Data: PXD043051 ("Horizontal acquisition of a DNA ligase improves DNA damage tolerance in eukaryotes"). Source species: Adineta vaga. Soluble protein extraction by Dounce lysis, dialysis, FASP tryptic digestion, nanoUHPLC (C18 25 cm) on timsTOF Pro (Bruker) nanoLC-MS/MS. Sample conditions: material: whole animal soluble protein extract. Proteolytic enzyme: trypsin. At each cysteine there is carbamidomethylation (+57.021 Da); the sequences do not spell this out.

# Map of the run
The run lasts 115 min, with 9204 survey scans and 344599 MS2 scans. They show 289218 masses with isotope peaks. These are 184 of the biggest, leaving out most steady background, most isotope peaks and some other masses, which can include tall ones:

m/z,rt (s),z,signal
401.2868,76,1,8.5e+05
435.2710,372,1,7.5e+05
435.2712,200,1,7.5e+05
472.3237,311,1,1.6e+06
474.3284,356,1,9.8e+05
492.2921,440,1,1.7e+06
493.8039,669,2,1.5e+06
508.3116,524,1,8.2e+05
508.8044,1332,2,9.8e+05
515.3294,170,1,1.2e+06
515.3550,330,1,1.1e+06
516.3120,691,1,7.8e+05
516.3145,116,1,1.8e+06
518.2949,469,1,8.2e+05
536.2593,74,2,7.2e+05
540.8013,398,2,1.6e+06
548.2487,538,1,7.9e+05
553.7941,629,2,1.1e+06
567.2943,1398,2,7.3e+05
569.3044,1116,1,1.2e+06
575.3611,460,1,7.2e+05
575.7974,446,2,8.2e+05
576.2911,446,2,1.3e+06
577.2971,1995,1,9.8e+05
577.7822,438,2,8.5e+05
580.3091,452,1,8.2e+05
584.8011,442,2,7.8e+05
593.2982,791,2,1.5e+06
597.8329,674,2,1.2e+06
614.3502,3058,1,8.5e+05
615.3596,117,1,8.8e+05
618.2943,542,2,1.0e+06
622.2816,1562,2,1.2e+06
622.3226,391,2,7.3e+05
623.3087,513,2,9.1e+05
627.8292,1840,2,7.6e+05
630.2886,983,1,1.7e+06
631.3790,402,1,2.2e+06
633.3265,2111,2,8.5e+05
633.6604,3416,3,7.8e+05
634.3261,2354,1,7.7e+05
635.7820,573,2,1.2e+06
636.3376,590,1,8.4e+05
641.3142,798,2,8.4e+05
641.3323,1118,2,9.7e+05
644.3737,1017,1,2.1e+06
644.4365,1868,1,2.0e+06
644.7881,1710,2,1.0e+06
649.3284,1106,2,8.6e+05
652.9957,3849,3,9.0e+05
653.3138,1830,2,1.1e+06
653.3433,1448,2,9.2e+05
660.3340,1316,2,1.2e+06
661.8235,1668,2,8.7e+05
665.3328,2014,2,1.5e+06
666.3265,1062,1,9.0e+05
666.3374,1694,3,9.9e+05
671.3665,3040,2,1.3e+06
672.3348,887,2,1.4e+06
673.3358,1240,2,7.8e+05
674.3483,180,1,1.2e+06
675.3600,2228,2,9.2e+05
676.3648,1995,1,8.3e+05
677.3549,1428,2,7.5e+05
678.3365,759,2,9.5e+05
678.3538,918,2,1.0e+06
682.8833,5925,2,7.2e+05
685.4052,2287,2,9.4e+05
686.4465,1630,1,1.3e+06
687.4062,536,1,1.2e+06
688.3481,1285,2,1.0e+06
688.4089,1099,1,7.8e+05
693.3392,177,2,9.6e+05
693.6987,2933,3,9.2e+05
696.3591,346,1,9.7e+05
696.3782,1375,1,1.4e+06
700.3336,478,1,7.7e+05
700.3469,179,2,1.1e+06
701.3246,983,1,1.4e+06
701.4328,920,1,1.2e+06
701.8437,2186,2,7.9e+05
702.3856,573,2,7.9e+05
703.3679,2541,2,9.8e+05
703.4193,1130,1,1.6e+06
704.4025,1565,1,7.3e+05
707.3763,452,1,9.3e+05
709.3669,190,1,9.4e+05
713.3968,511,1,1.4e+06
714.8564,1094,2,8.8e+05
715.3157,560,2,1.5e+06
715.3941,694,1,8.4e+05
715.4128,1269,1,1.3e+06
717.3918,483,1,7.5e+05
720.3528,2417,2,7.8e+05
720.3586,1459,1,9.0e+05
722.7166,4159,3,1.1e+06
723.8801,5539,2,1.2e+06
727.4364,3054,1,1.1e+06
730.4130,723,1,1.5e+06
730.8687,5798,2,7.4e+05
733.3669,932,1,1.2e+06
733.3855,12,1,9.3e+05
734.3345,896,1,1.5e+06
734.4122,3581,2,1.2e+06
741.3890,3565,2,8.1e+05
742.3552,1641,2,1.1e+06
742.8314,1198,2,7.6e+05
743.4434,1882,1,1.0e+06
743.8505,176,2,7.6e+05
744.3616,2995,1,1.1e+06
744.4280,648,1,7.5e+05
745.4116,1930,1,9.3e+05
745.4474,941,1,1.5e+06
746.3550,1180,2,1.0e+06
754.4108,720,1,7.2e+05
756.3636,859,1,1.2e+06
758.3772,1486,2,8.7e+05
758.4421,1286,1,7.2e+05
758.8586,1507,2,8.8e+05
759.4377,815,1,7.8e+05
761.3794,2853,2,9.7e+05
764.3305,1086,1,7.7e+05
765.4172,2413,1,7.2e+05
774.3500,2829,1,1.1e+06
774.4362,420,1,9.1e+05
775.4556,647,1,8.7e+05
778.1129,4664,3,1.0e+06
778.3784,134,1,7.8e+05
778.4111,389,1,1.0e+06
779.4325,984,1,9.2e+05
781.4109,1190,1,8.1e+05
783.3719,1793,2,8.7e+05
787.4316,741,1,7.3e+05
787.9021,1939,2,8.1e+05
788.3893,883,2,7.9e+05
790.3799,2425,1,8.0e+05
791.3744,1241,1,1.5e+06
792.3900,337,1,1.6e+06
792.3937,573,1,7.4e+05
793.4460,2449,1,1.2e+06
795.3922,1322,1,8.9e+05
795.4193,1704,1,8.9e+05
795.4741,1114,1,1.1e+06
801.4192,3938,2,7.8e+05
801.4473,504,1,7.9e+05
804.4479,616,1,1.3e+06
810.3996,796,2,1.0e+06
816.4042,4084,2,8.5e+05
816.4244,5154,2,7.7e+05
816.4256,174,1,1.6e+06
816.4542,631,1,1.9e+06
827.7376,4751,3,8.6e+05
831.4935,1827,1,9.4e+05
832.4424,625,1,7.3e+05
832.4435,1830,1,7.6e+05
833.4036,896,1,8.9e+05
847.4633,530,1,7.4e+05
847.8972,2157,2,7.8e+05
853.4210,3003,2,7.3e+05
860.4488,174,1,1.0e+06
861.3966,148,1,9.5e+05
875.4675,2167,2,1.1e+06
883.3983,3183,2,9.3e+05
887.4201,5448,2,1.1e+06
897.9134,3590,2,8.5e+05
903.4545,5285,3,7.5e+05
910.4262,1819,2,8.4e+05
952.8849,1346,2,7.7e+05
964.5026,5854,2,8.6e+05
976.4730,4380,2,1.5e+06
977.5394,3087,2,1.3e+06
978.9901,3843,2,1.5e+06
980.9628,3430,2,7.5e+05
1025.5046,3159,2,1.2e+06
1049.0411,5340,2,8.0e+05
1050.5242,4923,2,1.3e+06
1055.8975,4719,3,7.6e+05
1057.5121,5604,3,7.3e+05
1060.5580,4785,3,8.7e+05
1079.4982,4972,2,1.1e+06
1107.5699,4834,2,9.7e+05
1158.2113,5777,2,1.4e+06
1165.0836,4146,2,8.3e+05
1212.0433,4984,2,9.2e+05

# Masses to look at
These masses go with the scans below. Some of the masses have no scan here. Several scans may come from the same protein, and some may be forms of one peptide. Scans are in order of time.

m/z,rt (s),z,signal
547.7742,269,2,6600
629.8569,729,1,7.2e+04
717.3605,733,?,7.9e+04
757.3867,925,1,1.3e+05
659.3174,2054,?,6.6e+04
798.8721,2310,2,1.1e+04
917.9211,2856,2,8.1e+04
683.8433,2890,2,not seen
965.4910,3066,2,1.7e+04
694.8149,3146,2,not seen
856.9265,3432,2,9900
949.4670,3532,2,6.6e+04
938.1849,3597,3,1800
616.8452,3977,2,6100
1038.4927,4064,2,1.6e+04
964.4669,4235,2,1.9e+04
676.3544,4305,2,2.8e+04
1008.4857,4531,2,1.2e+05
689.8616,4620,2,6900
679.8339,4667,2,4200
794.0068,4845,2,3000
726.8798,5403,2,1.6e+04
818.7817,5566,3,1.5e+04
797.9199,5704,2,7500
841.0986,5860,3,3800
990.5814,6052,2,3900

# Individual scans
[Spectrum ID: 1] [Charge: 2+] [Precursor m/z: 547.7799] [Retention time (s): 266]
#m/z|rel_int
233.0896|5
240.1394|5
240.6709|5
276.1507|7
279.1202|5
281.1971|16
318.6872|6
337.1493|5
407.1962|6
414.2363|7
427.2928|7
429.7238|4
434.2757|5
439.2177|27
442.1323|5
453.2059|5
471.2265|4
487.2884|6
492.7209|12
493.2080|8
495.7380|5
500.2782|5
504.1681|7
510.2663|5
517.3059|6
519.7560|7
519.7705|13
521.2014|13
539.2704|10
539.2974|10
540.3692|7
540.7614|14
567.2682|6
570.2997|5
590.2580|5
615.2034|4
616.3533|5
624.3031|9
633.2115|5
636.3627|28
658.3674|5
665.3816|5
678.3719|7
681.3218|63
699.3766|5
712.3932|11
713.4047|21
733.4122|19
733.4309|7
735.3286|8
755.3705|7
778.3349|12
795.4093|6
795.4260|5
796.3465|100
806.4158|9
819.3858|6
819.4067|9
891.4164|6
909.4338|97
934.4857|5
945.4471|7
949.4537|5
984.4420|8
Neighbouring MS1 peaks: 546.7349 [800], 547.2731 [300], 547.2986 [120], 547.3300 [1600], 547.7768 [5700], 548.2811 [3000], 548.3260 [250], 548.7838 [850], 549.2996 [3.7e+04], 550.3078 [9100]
Leading candidate: GKLDGGQYEK
ID confidence: 99%
Other possibilities: none close
Annotated peaks:
mz,ion
276.1507,y2+
439.2177,y3+
567.2682,y4+
624.3031,y5+
681.3218,y6+
796.3465,y7+
909.4338,y8+
414.2363,b4+
819.4067,b8+
778.3349,y7-H2O+
891.4164,y8-H2O+
281.1971,b3-H2O+
510.2663,b6-H2O+
539.2704,precursor-NH3++

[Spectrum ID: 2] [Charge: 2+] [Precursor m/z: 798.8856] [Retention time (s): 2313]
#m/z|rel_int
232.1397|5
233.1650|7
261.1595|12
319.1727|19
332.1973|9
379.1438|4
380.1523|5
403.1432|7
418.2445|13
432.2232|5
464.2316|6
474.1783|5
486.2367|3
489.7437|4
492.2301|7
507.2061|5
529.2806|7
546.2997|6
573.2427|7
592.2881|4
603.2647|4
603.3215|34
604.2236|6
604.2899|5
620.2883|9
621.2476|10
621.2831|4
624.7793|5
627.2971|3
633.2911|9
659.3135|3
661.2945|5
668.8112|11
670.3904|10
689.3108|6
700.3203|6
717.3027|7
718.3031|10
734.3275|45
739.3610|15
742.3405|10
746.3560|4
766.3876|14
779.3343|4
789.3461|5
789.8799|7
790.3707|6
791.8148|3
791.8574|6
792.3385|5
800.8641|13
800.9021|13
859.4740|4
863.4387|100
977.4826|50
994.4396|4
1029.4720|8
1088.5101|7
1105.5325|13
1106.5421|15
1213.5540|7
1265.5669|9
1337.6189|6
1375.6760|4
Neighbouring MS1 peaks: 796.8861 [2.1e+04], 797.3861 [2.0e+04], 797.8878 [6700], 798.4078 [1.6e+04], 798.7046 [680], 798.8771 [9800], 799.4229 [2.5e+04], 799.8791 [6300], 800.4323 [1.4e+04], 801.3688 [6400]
Leading candidate: IFACQNPYGQVSGR
ID confidence: 99%
Other possibilities: none close
Annotated peaks:
mz,ion
232.1397,y2+
319.1727,y3+
418.2445,y4+
546.2997,y5+
603.3215,y6+
766.3876,y7+
863.4387,y8+
432.2232,y8++
977.4826,y9+
1105.5325,y10+
1265.5669,y11+
633.2911,y11++
668.8112,y12++
742.3405,y13++
261.1595,b2+
332.1973,b3+
492.2301,b4+
620.2883,b5+
734.3275,b6+
994.4396,b8+
529.2806,y5-NH3+
1088.5101,y10-NH3+
624.7793,y11-NH3++
603.2647,b5-NH3+
717.3027,b6-NH3+
233.1650,a2+
464.2316,a4+
592.2881,a5+
789.8799,precursor-H2O++
790.3707,precursor-NH3++
379.1438,internal FAC
403.1432,internal CQN
474.1783,internal ACQN
507.2061,internal FACQ
1106.5421,y10+ iso1

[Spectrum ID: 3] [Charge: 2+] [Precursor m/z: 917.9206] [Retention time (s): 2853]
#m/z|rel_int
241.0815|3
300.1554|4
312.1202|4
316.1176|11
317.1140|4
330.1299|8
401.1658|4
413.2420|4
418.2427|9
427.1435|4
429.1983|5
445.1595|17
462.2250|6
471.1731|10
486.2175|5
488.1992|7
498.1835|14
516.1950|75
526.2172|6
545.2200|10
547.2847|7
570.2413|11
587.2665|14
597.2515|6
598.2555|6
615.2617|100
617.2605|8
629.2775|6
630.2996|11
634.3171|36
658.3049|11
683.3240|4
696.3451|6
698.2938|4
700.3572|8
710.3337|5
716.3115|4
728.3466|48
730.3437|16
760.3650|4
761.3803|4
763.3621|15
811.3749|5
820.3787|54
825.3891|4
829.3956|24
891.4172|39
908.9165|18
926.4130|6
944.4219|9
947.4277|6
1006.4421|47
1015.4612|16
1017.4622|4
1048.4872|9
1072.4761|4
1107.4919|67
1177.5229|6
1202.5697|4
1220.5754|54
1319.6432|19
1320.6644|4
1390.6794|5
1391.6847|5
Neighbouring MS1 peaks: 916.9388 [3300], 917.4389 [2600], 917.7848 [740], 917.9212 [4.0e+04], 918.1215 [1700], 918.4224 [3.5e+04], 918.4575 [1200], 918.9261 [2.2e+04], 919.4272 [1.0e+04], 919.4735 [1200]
Leading candidate: DVSDQIETEDQLDEAK
ID confidence: 30%
Other possibilities: another sequence or form - 70%
Annotated peaks:
mz,ion
462.2250,y4+
947.4277,y8+
1048.4872,y9+
1177.5229,y10+
545.2200,b5+
658.3049,b6+
908.9165,precursor-H2O++

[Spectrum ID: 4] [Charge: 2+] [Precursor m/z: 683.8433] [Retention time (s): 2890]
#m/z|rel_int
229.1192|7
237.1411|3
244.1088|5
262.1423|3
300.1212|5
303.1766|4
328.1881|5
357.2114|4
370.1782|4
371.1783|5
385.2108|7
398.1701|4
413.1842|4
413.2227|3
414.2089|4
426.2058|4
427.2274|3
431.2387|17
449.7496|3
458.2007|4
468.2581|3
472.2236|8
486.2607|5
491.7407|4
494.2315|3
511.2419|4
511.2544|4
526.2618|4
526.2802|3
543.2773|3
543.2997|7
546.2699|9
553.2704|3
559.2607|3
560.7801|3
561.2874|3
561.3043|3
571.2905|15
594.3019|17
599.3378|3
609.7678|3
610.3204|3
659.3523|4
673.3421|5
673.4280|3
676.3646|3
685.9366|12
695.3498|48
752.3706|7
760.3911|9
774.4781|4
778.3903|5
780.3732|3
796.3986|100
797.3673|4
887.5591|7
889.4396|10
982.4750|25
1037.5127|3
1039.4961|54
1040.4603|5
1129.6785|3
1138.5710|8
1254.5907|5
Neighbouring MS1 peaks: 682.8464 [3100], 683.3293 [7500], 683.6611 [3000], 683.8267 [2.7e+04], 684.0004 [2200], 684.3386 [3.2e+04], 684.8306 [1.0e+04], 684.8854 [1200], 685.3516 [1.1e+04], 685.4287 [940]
Leading candidate: LDVGWTTYQQR
ID confidence: 99%
Other possibilities: none close
Annotated peaks:
mz,ion
303.1766,y2+
431.2387,y3+
594.3019,y4+
695.3498,y5+
796.3986,y6+
982.4750,y7+
491.7407,y7++
1039.4961,y8+
1138.5710,y9+
229.1192,b2+
328.1881,b3+
385.2108,b4+
571.2905,b5+
414.2089,y3-NH3+
778.3903,y6-H2O+
511.2419,y8-H2O++
560.7801,y9-H2O++
244.1088,internal GW

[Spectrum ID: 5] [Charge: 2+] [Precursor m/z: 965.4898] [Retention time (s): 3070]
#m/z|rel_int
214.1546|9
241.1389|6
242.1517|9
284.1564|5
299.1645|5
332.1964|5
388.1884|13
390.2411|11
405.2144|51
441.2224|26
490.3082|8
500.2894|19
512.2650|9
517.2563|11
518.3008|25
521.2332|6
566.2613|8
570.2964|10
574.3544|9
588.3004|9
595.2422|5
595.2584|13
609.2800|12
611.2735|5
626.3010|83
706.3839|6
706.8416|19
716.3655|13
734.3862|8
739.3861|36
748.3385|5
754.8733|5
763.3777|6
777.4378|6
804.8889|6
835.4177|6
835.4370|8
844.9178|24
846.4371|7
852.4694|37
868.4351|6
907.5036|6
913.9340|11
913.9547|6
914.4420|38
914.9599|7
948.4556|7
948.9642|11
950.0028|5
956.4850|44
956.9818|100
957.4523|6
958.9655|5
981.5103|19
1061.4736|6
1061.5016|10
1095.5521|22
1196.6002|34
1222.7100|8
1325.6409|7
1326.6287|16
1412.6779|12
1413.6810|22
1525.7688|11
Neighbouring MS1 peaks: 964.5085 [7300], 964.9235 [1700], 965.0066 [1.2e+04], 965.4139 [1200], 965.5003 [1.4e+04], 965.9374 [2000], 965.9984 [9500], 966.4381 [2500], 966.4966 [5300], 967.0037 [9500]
Leading candidate: QLYLSETNELINAHER
ID confidence: 99%
Other possibilities: none close
Annotated peaks:
mz,ion
441.2224,y3+
512.2650,y4+
626.3010,y5+
739.3861,y6+
852.4694,y7+
981.5103,y8+
1095.5521,y9+
1196.6002,y10+
1325.6409,y11+
1412.6779,y12+
706.8416,y12++
1525.7688,y13+
763.3777,y13++
844.9178,y14++
242.1517,b2+
405.2144,b3+
518.3008,b4+
734.3862,b6+
835.4177,b7+
609.2800,y5-NH3+
835.4370,y7-NH3+
754.8733,y13-NH3++
388.1884,b3-NH3+
500.2894,b4-H2O+
588.3004,b5-NH3+
716.3655,b6-H2O+
1061.4736,b9-NH3+
214.1546,a2+
956.4850,precursor-H2O++
956.9818,precursor-NH3++
390.2411,internal LYL

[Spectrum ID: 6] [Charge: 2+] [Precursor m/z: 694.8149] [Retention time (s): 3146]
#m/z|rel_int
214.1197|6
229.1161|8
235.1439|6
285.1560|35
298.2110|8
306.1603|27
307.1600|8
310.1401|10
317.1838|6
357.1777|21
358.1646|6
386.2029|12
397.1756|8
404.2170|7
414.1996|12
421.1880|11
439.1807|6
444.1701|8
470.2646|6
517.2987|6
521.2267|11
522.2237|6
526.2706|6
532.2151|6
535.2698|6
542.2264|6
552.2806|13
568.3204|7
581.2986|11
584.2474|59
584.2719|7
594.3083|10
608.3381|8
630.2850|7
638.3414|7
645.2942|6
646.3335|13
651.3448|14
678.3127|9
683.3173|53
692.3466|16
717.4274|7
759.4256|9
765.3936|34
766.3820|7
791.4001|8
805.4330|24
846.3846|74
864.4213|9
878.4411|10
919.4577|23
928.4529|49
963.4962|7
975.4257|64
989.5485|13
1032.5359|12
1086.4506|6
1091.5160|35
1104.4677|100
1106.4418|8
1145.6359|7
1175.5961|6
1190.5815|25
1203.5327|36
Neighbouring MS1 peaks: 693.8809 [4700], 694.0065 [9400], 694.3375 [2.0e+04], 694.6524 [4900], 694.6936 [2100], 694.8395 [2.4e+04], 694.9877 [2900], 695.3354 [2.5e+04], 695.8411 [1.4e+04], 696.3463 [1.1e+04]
Leading candidate: NAVEEYVYDMR
ID confidence: 99%
Other possibilities: none close
Annotated peaks:
mz,ion
306.1603,y2+
421.1880,y3+
584.2474,y4+
683.3173,y5+
846.3846,y6+
975.4257,y7+
1104.4677,y8+
1203.5327,y9+
285.1560,b3+
414.1996,b4+
1086.4506,y8-H2O+
397.1756,b4-NH3+
386.2029,a4+
521.2267,internal VEEY

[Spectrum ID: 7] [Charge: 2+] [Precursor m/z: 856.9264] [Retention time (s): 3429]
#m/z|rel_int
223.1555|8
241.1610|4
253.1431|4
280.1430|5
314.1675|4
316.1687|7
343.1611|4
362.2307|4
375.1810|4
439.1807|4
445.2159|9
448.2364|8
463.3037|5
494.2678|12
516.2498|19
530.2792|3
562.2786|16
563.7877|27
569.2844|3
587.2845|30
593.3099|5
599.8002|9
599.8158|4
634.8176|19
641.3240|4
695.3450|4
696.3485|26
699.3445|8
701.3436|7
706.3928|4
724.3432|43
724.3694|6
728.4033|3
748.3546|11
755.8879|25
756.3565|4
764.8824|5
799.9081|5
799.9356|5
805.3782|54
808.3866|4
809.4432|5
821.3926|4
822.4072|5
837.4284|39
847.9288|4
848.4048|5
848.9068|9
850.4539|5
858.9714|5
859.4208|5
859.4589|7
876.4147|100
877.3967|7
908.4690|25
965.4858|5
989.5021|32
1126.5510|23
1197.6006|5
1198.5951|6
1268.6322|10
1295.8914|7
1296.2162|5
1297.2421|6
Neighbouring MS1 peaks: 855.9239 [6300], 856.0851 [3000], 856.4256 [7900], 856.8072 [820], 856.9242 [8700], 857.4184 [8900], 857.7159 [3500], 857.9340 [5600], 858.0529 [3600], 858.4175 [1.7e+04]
Leading candidate: AMLEAAHIAGWNCLR
ID confidence: 99%
Other possibilities: none close
Annotated peaks:
mz,ion
448.2364,y3+
562.2786,y4+
748.3546,y5+
805.3782,y6+
876.4147,y7+
989.5021,y8+
1126.5510,y9+
563.7877,y9++
1197.6006,y10+
1268.6322,y11+
634.8176,y11++
699.3445,y12++
755.8879,y13++
821.3926,y14++
316.1687,b3+
445.2159,b4+
516.2498,b5+
587.2845,b6+
724.3432,b7+
837.4284,b8+
908.4690,b9+
965.4858,b10+
569.2844,b6-H2O+
696.3485,a7+
847.9288,precursor-H2O++
848.4048,precursor-NH3++
280.1430,internal AAH
848.9068,precursor-NH3++ iso1
1198.5951,y10+ iso1

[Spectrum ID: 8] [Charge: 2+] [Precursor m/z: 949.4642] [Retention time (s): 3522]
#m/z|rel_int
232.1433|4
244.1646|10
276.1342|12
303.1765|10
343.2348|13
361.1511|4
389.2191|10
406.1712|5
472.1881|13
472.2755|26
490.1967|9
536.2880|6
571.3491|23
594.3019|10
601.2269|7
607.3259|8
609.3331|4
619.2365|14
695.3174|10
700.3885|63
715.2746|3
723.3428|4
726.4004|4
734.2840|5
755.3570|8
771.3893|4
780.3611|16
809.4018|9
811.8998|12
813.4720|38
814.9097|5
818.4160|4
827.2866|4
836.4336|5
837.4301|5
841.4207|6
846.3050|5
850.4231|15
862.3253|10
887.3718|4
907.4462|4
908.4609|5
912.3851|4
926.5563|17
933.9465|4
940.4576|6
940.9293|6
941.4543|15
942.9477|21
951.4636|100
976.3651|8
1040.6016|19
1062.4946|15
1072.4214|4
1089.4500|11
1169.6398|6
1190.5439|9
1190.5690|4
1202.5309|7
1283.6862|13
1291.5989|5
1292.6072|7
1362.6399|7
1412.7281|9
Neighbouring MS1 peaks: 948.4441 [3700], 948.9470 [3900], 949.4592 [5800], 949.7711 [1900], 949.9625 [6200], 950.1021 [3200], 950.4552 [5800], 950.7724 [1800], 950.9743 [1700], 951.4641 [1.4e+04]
Leading candidate: FQLFATQNPAGEQYAGR
ID confidence: 99%
Other possibilities: none close
Annotated peaks:
mz,ion
232.1433,y2+
303.1765,y3+
594.3019,y5+
723.3428,y6+
780.3611,y7+
1062.4946,y10+
1190.5439,y11+
1291.5989,y12+
1362.6399,y13+
755.3570,y14++
811.8998,y15++
276.1342,b2+
389.2191,b3+
536.2880,b4+
607.3259,b5+
836.4336,b7+
818.4160,b7-H2O+
940.4576,precursor-H2O++
1292.6072,y12+ iso1

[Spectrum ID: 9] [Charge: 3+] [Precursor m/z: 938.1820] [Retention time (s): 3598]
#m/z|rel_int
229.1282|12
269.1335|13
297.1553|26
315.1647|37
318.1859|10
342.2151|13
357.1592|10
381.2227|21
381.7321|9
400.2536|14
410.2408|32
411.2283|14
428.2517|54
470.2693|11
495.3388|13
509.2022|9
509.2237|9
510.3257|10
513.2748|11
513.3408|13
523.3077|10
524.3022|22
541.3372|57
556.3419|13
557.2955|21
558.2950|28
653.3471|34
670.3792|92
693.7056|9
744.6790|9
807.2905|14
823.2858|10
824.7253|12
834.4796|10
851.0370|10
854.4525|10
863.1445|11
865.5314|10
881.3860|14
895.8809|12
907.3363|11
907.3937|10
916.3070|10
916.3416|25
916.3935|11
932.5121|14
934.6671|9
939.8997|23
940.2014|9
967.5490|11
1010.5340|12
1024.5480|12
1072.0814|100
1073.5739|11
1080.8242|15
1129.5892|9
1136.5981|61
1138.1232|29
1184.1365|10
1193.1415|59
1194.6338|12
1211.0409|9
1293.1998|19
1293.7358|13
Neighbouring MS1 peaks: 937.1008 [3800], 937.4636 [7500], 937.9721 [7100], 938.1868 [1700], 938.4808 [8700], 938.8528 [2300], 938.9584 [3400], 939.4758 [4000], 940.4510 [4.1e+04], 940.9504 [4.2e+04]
Leading candidate: LNSLLEPNGQLILNEGGGQGSVIKPHK
ID confidence: 90%
Other possibilities: none close
Annotated peaks:
mz,ion
381.2227,y3+
865.5314,y8+
1072.0814,y21++
1136.5981,y22++
1193.1415,y23++
1293.1998,y25++
315.1647,b3+
428.2517,b4+
541.3372,b5+
670.3792,b6+
1184.1365,y23-H2O++
297.1553,b3-H2O+
410.2408,b4-H2O+
411.2283,b4-NH3+
524.3022,b5-NH3+
653.3471,b6-NH3+
400.2536,a4+
513.3408,a5+
932.5121,precursor-NH3+++

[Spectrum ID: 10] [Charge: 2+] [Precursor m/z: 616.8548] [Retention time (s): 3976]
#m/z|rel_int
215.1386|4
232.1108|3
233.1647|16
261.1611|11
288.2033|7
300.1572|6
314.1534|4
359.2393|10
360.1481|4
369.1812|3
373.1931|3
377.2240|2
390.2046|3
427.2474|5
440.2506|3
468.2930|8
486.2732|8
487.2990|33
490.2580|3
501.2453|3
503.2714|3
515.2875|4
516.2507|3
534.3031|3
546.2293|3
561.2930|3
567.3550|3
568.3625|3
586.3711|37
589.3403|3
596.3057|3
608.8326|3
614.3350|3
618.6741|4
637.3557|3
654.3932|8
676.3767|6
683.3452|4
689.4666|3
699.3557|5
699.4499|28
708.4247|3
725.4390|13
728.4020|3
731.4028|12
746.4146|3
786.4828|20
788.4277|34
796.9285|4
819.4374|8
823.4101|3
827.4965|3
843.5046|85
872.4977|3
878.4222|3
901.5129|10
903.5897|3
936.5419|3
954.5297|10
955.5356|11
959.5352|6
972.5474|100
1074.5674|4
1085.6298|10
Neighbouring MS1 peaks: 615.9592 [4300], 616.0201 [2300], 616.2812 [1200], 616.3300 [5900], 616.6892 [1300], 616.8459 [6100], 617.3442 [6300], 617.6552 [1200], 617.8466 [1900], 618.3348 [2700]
Leading candidate: none found

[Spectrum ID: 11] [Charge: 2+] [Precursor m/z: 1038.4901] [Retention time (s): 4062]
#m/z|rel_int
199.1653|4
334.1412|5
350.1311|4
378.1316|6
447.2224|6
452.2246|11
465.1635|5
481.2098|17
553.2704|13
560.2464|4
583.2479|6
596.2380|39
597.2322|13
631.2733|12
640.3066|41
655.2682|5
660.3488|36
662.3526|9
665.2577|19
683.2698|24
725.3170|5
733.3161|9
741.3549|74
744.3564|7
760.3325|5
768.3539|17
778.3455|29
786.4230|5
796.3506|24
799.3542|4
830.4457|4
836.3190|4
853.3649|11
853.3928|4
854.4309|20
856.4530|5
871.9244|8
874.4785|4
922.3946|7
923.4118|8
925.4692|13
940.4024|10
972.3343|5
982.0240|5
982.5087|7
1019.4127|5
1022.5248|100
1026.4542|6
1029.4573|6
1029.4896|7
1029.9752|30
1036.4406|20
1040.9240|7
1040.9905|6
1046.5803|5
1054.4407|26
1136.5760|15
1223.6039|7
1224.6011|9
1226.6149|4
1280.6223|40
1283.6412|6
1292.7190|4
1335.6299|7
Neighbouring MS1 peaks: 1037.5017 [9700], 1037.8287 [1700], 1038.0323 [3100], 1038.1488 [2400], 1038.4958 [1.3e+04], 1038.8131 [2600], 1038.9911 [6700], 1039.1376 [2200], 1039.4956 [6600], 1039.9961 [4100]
Leading candidate: FADFDSIGSNPALTSTYNR
ID confidence: 99%
Other possibilities: none close
Annotated peaks:
mz,ion
452.2246,y3+
553.2704,y4+
640.3066,y5+
741.3549,y6+
854.4309,y7+
925.4692,y8+
1022.5248,y9+
1136.5760,y10+
1223.6039,y11+
1280.6223,y12+
871.9244,y16++
334.1412,b3+
481.2098,b4+
596.2380,b5+
683.2698,b6+
796.3506,b7+
853.3649,b8+
940.4024,b9+
1054.4407,b10+
1335.6299,b13+
665.2577,b6-H2O+
778.3455,b7-H2O+
922.3946,b9-H2O+
1036.4406,b10-H2O+
655.2682,a6+
768.3539,a7+
1026.4542,a10+
1029.4896,precursor-H2O++
1029.9752,precursor-NH3++
378.1316,internal DFD
465.1635,internal DFDS
1224.6011,y11+ iso1

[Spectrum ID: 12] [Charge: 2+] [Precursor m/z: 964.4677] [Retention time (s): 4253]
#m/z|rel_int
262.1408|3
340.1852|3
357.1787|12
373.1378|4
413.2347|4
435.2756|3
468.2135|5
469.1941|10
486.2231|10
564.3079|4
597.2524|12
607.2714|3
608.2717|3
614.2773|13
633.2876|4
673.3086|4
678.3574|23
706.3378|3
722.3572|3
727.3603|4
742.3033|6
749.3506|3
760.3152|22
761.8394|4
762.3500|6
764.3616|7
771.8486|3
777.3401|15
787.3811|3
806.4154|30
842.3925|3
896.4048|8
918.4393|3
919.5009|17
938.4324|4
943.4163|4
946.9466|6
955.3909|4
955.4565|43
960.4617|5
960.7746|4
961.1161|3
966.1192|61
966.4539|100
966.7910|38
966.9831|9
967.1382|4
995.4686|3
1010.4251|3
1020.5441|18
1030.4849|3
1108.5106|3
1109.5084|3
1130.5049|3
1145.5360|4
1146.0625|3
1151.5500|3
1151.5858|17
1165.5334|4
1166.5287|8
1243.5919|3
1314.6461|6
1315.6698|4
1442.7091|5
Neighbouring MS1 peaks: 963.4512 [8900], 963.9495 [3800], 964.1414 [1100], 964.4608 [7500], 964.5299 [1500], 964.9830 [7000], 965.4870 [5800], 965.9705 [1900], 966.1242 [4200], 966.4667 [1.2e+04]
Leading candidate: QIDEQYMTIQNEFLR
ID confidence: 99%
Other possibilities: none close
Annotated peaks:
mz,ion
435.2756,y3+
564.3079,y4+
678.3574,y5+
806.4154,y6+
919.5009,y7+
1020.5441,y8+
1151.5858,y9+
1314.6461,y10+
1442.7091,y11+
357.1787,b3+
486.2231,b4+
614.2773,b5+
777.3401,b6+
468.2135,b4-H2O+
469.1941,b4-NH3+
597.2524,b5-NH3+
760.3152,b6-NH3+
749.3506,a6+
955.4565,precursor-H2O++
373.1378,internal DEQ

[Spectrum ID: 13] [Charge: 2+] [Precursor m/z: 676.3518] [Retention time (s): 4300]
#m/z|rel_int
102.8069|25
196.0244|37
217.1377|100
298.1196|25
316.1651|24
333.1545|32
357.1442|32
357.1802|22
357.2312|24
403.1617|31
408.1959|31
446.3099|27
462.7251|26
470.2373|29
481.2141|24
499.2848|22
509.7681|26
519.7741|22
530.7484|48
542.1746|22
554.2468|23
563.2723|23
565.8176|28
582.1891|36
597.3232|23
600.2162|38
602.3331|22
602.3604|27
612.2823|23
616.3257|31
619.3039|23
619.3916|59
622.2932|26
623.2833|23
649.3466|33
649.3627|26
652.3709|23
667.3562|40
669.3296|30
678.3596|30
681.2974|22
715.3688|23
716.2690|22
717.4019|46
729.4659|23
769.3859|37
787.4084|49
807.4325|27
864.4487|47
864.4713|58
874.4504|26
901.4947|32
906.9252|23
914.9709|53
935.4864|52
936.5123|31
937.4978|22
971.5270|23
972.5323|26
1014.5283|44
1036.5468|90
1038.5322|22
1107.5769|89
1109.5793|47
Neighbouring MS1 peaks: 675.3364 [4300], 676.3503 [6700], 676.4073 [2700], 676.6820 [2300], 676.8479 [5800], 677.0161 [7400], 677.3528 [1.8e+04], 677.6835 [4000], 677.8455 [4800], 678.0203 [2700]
Leading candidate: MIATAFDLSLGGR
ID confidence: 80%
Other possibilities: another sequence or form - 20%
Annotated peaks:
mz,ion
602.3604,y6+
717.4019,y7+
864.4487,y8+
935.4864,y9+
1036.5468,y10+
1107.5769,y11+
316.1651,b3+
509.7681,y10-H2O++
602.3331,y12-NH3++
470.2373,b5-H2O+
217.1377,a2+
667.3562,precursor-H2O++

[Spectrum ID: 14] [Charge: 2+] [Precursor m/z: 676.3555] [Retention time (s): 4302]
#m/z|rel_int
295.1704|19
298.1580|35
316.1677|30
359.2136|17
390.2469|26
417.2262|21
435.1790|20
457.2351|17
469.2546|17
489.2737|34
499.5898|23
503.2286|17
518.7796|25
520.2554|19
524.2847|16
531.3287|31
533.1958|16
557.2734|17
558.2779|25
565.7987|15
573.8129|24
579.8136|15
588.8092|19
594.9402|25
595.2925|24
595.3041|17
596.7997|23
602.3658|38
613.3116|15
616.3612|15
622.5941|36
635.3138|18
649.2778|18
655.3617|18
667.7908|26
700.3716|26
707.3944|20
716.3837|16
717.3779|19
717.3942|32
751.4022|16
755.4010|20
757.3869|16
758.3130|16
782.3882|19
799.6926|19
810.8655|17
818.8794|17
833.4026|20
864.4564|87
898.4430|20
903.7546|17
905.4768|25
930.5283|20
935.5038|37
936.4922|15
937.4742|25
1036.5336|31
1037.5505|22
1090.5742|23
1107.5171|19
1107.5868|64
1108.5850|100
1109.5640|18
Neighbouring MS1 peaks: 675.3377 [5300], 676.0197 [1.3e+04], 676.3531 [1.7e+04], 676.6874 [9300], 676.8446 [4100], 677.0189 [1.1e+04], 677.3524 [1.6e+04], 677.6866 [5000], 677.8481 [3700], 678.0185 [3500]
Leading candidate: MIATAFDLSLGGR
ID confidence: 95%
Other possibilities: none close
Annotated peaks:
mz,ion
489.2737,y5+
602.3658,y6+
717.3942,y7+
864.4564,y8+
935.5038,y9+
1036.5336,y10+
518.7796,y10++
1107.5868,y11+
316.1677,b3+
635.3138,b6+
700.3716,y7-NH3+
1090.5742,y11-NH3+
298.1580,b3-H2O+

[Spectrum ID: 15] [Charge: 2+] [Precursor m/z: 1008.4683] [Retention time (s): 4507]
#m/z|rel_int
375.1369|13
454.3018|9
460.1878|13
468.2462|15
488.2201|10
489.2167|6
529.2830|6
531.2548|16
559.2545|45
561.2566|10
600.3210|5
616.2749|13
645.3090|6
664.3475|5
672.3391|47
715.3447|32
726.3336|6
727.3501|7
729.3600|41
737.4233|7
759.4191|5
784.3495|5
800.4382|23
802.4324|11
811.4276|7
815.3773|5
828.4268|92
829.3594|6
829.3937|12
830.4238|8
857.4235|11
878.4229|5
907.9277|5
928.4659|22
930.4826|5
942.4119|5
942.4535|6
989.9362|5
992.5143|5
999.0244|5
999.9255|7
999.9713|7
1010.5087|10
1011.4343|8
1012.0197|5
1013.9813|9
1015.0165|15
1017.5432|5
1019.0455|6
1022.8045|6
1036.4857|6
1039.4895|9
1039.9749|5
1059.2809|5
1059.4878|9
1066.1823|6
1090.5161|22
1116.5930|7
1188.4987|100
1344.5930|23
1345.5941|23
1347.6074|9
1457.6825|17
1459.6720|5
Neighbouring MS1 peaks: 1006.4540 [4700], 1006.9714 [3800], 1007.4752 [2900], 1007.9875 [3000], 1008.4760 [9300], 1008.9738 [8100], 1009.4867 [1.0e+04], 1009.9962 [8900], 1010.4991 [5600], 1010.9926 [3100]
Leading candidate: AIDCVIGVPCFYTDTER
ID confidence: 90%
Other possibilities: none close
Annotated peaks:
mz,ion
784.3495,y6+
1188.4987,y9+
1344.5930,y11+
1457.6825,y12+
460.1878,b4+
559.2545,b5+
672.3391,b6+
729.3600,b7+
828.4268,b8+
800.4382,a8+
488.2201,internal IDCV
1345.5941,y11+ iso1

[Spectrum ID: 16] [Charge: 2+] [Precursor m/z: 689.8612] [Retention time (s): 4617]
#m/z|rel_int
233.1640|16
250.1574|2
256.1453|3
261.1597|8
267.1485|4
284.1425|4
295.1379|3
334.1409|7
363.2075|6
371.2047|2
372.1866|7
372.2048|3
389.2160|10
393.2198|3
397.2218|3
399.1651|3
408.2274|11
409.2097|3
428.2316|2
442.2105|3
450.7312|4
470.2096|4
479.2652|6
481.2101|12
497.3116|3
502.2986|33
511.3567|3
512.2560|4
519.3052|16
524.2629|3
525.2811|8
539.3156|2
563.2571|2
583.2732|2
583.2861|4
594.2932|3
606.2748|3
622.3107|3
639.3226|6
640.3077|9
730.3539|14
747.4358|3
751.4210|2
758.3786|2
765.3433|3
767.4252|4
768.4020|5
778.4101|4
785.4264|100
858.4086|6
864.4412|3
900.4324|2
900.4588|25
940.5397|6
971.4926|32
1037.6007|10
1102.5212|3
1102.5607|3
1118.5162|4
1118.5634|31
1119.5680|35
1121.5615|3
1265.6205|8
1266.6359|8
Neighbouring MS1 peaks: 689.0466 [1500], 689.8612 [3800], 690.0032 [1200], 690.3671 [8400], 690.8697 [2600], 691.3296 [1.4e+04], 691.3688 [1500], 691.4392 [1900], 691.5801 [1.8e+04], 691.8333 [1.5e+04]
Leading candidate: IFFADPWLQNK
ID confidence: 99%
Other possibilities: none close
Annotated peaks:
mz,ion
389.2160,y3+
502.2986,y4+
785.4264,y6+
393.2198,y6++
900.4588,y7+
450.7312,y7++
971.4926,y8+
1265.6205,y10+
261.1597,b2+
408.2274,b3+
479.2652,b4+
594.2932,b5+
1118.5634,b9+
371.2047,y3-H2O+
372.1866,y3-NH3+
768.4020,y6-NH3+
233.1640,a2+
334.1409,internal FAD
397.2218,internal PWL
399.1651,internal DPW
428.2316,internal WLQ
481.2101,internal FFAD
525.2811,internal PWLQ
639.3226,internal PWLQN
1119.5680,b9+ iso1

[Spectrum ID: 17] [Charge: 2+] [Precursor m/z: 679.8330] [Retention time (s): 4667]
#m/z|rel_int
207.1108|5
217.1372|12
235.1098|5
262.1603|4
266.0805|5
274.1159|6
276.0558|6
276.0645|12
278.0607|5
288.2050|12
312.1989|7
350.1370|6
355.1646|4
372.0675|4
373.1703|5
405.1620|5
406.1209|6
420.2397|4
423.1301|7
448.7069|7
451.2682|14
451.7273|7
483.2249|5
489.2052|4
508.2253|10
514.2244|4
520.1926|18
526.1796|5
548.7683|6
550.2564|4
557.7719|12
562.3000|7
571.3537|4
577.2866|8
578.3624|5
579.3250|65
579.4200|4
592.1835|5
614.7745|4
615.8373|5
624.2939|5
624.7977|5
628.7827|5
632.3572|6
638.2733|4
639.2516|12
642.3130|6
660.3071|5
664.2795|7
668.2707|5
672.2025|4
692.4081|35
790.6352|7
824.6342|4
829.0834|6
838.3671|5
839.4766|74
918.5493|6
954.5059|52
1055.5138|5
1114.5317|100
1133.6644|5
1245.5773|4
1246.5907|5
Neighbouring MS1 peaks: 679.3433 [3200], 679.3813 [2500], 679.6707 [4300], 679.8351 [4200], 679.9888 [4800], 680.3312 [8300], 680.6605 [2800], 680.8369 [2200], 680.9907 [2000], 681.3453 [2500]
Leading candidate: LMCDFIQYLR
ID confidence: 99%
Other possibilities: none close
Annotated peaks:
mz,ion
288.2050,y2+
451.2682,y3+
579.3250,y4+
692.4081,y5+
839.4766,y6+
420.2397,y6++
954.5059,y7+
1114.5317,y8+
557.7719,y8++
1245.5773,y9+
405.1620,b3+
520.1926,b4+
562.3000,y4-NH3+
548.7683,y8-H2O++
614.7745,y9-NH3++
217.1372,a2+
276.0645,internal CD
423.1301,internal CDF
1246.5907,y9+ iso1

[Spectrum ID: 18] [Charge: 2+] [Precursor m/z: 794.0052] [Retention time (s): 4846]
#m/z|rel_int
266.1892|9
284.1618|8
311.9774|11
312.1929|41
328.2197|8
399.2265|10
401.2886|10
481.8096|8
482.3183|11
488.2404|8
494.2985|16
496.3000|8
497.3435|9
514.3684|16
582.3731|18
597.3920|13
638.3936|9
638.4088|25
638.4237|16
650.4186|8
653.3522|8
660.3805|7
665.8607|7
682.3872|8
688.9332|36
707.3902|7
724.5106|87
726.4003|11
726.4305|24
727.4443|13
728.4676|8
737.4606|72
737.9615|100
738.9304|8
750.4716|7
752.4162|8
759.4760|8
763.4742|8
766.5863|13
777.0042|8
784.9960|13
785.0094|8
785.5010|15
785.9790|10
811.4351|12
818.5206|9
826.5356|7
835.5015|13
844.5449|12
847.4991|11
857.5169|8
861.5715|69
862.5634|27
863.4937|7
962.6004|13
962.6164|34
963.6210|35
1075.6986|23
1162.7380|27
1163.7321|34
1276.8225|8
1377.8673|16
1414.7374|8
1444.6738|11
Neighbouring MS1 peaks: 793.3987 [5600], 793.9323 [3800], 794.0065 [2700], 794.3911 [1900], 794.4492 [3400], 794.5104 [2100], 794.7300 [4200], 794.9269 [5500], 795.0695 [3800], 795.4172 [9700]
Leading candidate: LPTLSLTHPLLLLR
ID confidence: 99%
Other possibilities: none close
Annotated peaks:
mz,ion
401.2886,y3+
514.3684,y4+
724.5106,y6+
861.5715,y7+
962.6164,y8+
481.8096,y8++
1075.6986,y9+
1162.7380,y10+
638.4088,y11++
688.9332,y12++
737.4606,y13++
312.1929,b3+
726.4305,b7+
863.4937,b8+
497.3435,y4-NH3+
844.5449,y7-NH3+
728.4676,y13-H2O++
494.2985,b5-H2O+
835.5015,a8+
784.9960,precursor-H2O++
785.5010,precursor-NH3++
399.2265,internal PTLS
737.9615,y13++ iso1
963.6210,y8+ iso1
1163.7321,y10+ iso1

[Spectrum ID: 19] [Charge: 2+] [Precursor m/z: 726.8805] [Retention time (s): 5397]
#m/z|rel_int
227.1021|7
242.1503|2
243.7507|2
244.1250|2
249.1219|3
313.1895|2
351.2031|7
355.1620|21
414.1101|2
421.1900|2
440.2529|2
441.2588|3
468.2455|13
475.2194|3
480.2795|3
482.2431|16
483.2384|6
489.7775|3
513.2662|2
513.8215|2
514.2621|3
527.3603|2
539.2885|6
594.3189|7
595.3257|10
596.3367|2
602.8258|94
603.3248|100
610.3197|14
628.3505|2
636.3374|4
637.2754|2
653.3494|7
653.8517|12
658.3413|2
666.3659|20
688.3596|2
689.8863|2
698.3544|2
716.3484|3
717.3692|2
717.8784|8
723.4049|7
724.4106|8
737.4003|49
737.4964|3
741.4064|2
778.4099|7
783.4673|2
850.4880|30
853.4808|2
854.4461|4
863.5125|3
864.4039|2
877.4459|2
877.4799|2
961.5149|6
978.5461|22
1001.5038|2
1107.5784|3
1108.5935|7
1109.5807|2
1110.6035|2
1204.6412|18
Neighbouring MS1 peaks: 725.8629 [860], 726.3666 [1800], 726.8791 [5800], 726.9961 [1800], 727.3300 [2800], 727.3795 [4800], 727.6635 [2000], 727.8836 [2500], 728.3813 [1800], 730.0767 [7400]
Leading candidate: unknown

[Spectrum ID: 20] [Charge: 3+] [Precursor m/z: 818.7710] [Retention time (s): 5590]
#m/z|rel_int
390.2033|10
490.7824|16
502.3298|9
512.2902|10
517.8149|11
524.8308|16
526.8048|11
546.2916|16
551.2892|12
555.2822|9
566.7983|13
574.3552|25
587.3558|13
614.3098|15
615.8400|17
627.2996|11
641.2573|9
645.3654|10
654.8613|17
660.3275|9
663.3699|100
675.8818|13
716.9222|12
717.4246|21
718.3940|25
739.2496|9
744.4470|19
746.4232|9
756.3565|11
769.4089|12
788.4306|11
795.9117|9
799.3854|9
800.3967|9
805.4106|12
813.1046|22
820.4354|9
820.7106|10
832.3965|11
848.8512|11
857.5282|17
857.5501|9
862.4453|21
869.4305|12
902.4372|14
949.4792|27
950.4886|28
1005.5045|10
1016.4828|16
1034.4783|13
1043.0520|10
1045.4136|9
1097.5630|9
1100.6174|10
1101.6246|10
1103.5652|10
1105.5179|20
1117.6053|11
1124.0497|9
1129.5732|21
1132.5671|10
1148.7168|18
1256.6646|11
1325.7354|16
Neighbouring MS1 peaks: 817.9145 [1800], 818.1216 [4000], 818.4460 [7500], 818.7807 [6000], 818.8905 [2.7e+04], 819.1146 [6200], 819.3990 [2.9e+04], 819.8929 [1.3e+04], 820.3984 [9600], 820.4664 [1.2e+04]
Leading candidate: FIELHFDNLPQNELEIIIEK
ID confidence: 90%
Other possibilities: none close
Annotated peaks:
mz,ion
502.3298,y4+
744.4470,y6+
857.5282,y7+
1100.6174,y9+
1325.7354,y11+
663.3699,y11++
1097.5630,y18++
390.2033,b3+
902.4372,b7+
1016.4828,b8+
1129.5732,b9+
799.3854,b13++
654.8613,y11-NH3++
769.4089,b6-H2O+
813.1046,precursor-NH3+++
1101.6246,y9+ iso1

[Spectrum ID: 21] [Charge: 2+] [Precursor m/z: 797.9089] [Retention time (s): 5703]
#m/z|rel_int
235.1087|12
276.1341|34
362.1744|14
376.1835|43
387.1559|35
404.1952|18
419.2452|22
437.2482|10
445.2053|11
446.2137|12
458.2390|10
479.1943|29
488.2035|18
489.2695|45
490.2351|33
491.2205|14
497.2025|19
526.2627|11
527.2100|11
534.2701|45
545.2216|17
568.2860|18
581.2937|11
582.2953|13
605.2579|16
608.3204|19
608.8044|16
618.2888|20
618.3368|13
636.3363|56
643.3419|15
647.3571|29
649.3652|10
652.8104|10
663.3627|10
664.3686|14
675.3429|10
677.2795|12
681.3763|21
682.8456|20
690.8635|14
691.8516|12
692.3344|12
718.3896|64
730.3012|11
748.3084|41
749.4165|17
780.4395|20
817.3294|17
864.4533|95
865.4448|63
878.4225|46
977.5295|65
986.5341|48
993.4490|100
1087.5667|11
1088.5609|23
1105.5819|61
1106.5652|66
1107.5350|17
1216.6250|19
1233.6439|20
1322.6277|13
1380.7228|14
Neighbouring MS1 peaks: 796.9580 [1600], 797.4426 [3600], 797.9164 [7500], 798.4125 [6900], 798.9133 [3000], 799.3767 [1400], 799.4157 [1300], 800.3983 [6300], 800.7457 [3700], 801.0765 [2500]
Leading candidate: Q[Deamidated]VFNQIDLFLDNK
ID confidence: 85%
Other possibilities: QVFN[Deamidated]QIDLFLDNK - 10%
Annotated peaks under the best match:
mz,ion
489.2695,y4+
636.3363,y5+
749.4165,y6+
864.4533,y7+
977.5295,y8+
1105.5819,y9+
376.1835,b3+
490.2351,b4+
618.2888,b5+
1106.5652,b9+
618.3368,y5-H2O+
1087.5667,y9-H2O+
675.3429,y11-NH3++
1088.5609,b9-H2O+

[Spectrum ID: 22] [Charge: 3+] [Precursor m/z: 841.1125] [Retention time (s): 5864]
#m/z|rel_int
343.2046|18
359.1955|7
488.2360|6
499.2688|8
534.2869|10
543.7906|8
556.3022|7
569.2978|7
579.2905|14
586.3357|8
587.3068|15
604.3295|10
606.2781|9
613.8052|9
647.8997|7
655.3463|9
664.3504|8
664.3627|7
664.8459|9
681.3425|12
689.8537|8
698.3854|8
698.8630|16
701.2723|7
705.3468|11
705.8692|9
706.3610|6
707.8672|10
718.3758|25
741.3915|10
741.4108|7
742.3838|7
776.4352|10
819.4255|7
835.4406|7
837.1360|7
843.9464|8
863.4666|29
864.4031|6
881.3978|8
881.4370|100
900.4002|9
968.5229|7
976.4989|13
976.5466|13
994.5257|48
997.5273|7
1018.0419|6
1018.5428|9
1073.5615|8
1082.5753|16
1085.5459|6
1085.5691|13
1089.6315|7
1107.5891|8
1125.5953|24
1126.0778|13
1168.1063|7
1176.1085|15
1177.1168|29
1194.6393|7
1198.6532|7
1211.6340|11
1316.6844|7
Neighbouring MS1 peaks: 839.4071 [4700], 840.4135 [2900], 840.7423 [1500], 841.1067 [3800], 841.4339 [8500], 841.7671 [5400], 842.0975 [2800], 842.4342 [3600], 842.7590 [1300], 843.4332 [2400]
Leading candidate: VATSEVFTHLLESLIYNNLETK
ID confidence: 99%
Other possibilities: none close
Annotated peaks:
mz,ion
604.3295,y5+
718.3758,y6+
881.4370,y7+
994.5257,y8+
1194.6393,y10+
1125.5953,y19++
1176.1085,y20++
1211.6340,y21++
359.1955,b4+
488.2360,b5+
587.3068,b6+
1085.5691,b10+
1198.6532,b11+
664.3504,b12++
707.8672,b13++
864.4031,y7-NH3+
1073.5615,y18-NH3++
569.2978,b6-H2O+
534.2869,b10-H2O++
655.3463,b12-H2O++
698.8630,b13-H2O++
835.4406,precursor-NH3+++
499.2688,internal FTHL
664.8459,b12++ iso1

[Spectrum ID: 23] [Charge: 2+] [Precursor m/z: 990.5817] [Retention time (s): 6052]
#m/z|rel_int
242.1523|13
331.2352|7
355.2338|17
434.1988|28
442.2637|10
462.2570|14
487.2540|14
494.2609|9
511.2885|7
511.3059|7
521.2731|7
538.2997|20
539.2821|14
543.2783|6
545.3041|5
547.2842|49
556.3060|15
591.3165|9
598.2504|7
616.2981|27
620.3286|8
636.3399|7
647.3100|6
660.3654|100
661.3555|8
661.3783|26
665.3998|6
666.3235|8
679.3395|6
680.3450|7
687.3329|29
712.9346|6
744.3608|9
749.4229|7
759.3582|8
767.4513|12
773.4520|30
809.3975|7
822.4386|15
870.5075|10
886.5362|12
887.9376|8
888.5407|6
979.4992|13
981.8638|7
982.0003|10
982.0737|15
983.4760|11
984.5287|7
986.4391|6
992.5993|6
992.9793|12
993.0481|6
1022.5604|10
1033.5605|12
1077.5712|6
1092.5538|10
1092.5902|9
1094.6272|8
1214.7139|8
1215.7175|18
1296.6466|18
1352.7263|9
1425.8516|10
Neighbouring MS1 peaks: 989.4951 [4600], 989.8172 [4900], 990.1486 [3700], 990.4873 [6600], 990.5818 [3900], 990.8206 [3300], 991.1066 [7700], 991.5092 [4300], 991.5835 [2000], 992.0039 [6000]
Leading candidate: IQISNPLSQLLIILSDGR
ID confidence: 99%
Other possibilities: none close
Annotated peaks:
mz,ion
434.1988,y4+
547.2842,y5+
660.3654,y6+
773.4520,y7+
886.5362,y8+
1214.7139,y11+
712.9346,y13++
242.1523,b2+
355.2338,b3+
442.2637,b4+
556.3060,b5+
1094.6272,b10+
538.2997,b5-H2O+
539.2821,b5-NH3+
636.3399,b6-NH3+
749.4229,b7-NH3+
982.0737,precursor-NH3++

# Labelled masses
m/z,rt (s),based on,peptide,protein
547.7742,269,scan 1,GKLDGGQYEK,Uncharacterized protein (A0A815K6B3)
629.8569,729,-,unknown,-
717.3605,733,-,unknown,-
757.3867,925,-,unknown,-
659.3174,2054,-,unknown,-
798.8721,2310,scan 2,IFACQNPYGQVSGR,Midasin (A0A814UUD1)
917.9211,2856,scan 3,DVSDQIETEDQLDEAK (only a guess),"Midasin (A0A814UUD1), if the peptide is right"
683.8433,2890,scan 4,LDVGWTTYQQR,alpha-L-rhamnosidase (A0A813VQ53)
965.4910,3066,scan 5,QLYLSETNELINAHER,Midasin (A0A814UUD1)
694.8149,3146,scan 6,NAVEEYVYDMR,Uncharacterized protein (A0A815K6B3)
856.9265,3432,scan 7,AMLEAAHIAGWNCLR,Uncharacterized protein (A0A815K6B3)
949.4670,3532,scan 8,FQLFATQNPAGEQYAGR,Midasin (A0A814UUD1)
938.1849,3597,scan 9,LNSLLEPNGQLILNEGGGQGSVIKPHK,a variant or close relative of Midasin (A0A814UUD1)
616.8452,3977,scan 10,unknown,-
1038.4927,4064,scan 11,FADFDSIGSNPALTSTYNR,Alanine racemase C-terminal domain-containing protein (A0A815KEF4)
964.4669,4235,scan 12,QIDEQYMTIQNEFLR,Midasin (A0A814UUD1)
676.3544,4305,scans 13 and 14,MIATAFDLSLGGR,Uncharacterized protein (A0A815K6B3)
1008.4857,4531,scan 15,AIDCVIGVPCFYTDTER,Uncharacterized protein (A0A815K6B3)
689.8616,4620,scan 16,IFFADPWLQNK,Alanine racemase C-terminal domain-containing protein (A0A815KEF4)
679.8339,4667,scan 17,LMCDFIQYLR,Midasin (A0A814UUD1)
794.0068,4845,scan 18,LPTLSLTHPLLLLR,Midasin (A0A814UUD1)
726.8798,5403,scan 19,unknown,-
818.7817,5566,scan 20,FIELHFDNLPQNELEIIIEK,Midasin (A0A814UUD1)
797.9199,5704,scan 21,Q[Deamidated]VFNQIDLFLDNK (site uncertain),a variant or close relative of Midasin (A0A814UUD1)
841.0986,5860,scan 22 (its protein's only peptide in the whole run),VATSEVFTHLLESLIYNNLETK,Sec1-like protein (A0A813R1S0) (rests on one peptide)
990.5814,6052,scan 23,IQISNPLSQLLIILSDGR,Midasin (A0A814UUD1)

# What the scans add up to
- Scans 1, 6, 7, 14 and 15: 5 peptides of Uncharacterized protein (XAT740_LOCUS33479, A0A815K6B3, Adineta ricciae). These scans cover residues 137-153, 155-169, 222-234 and 606-626 of its 835 residues. Scan 13 may belong here too.
- Scans 2, 5, 8, 9, 12, 17, 18, 20, 21 and 23: 10 peptides of Midasin (EDS130_LOCUS24149, A0A814UUD1, Adineta ricciae) or of its close relatives. Scan 3 may belong here too.
- Scans 11 and 16: 2 peptides of Alanine racemase C-terminal domain-containing protein (XAT740_LOCUS33661, A0A815KEF4, Adineta ricciae). These scans cover residues 84-94 and 140-158 of its 746 residues.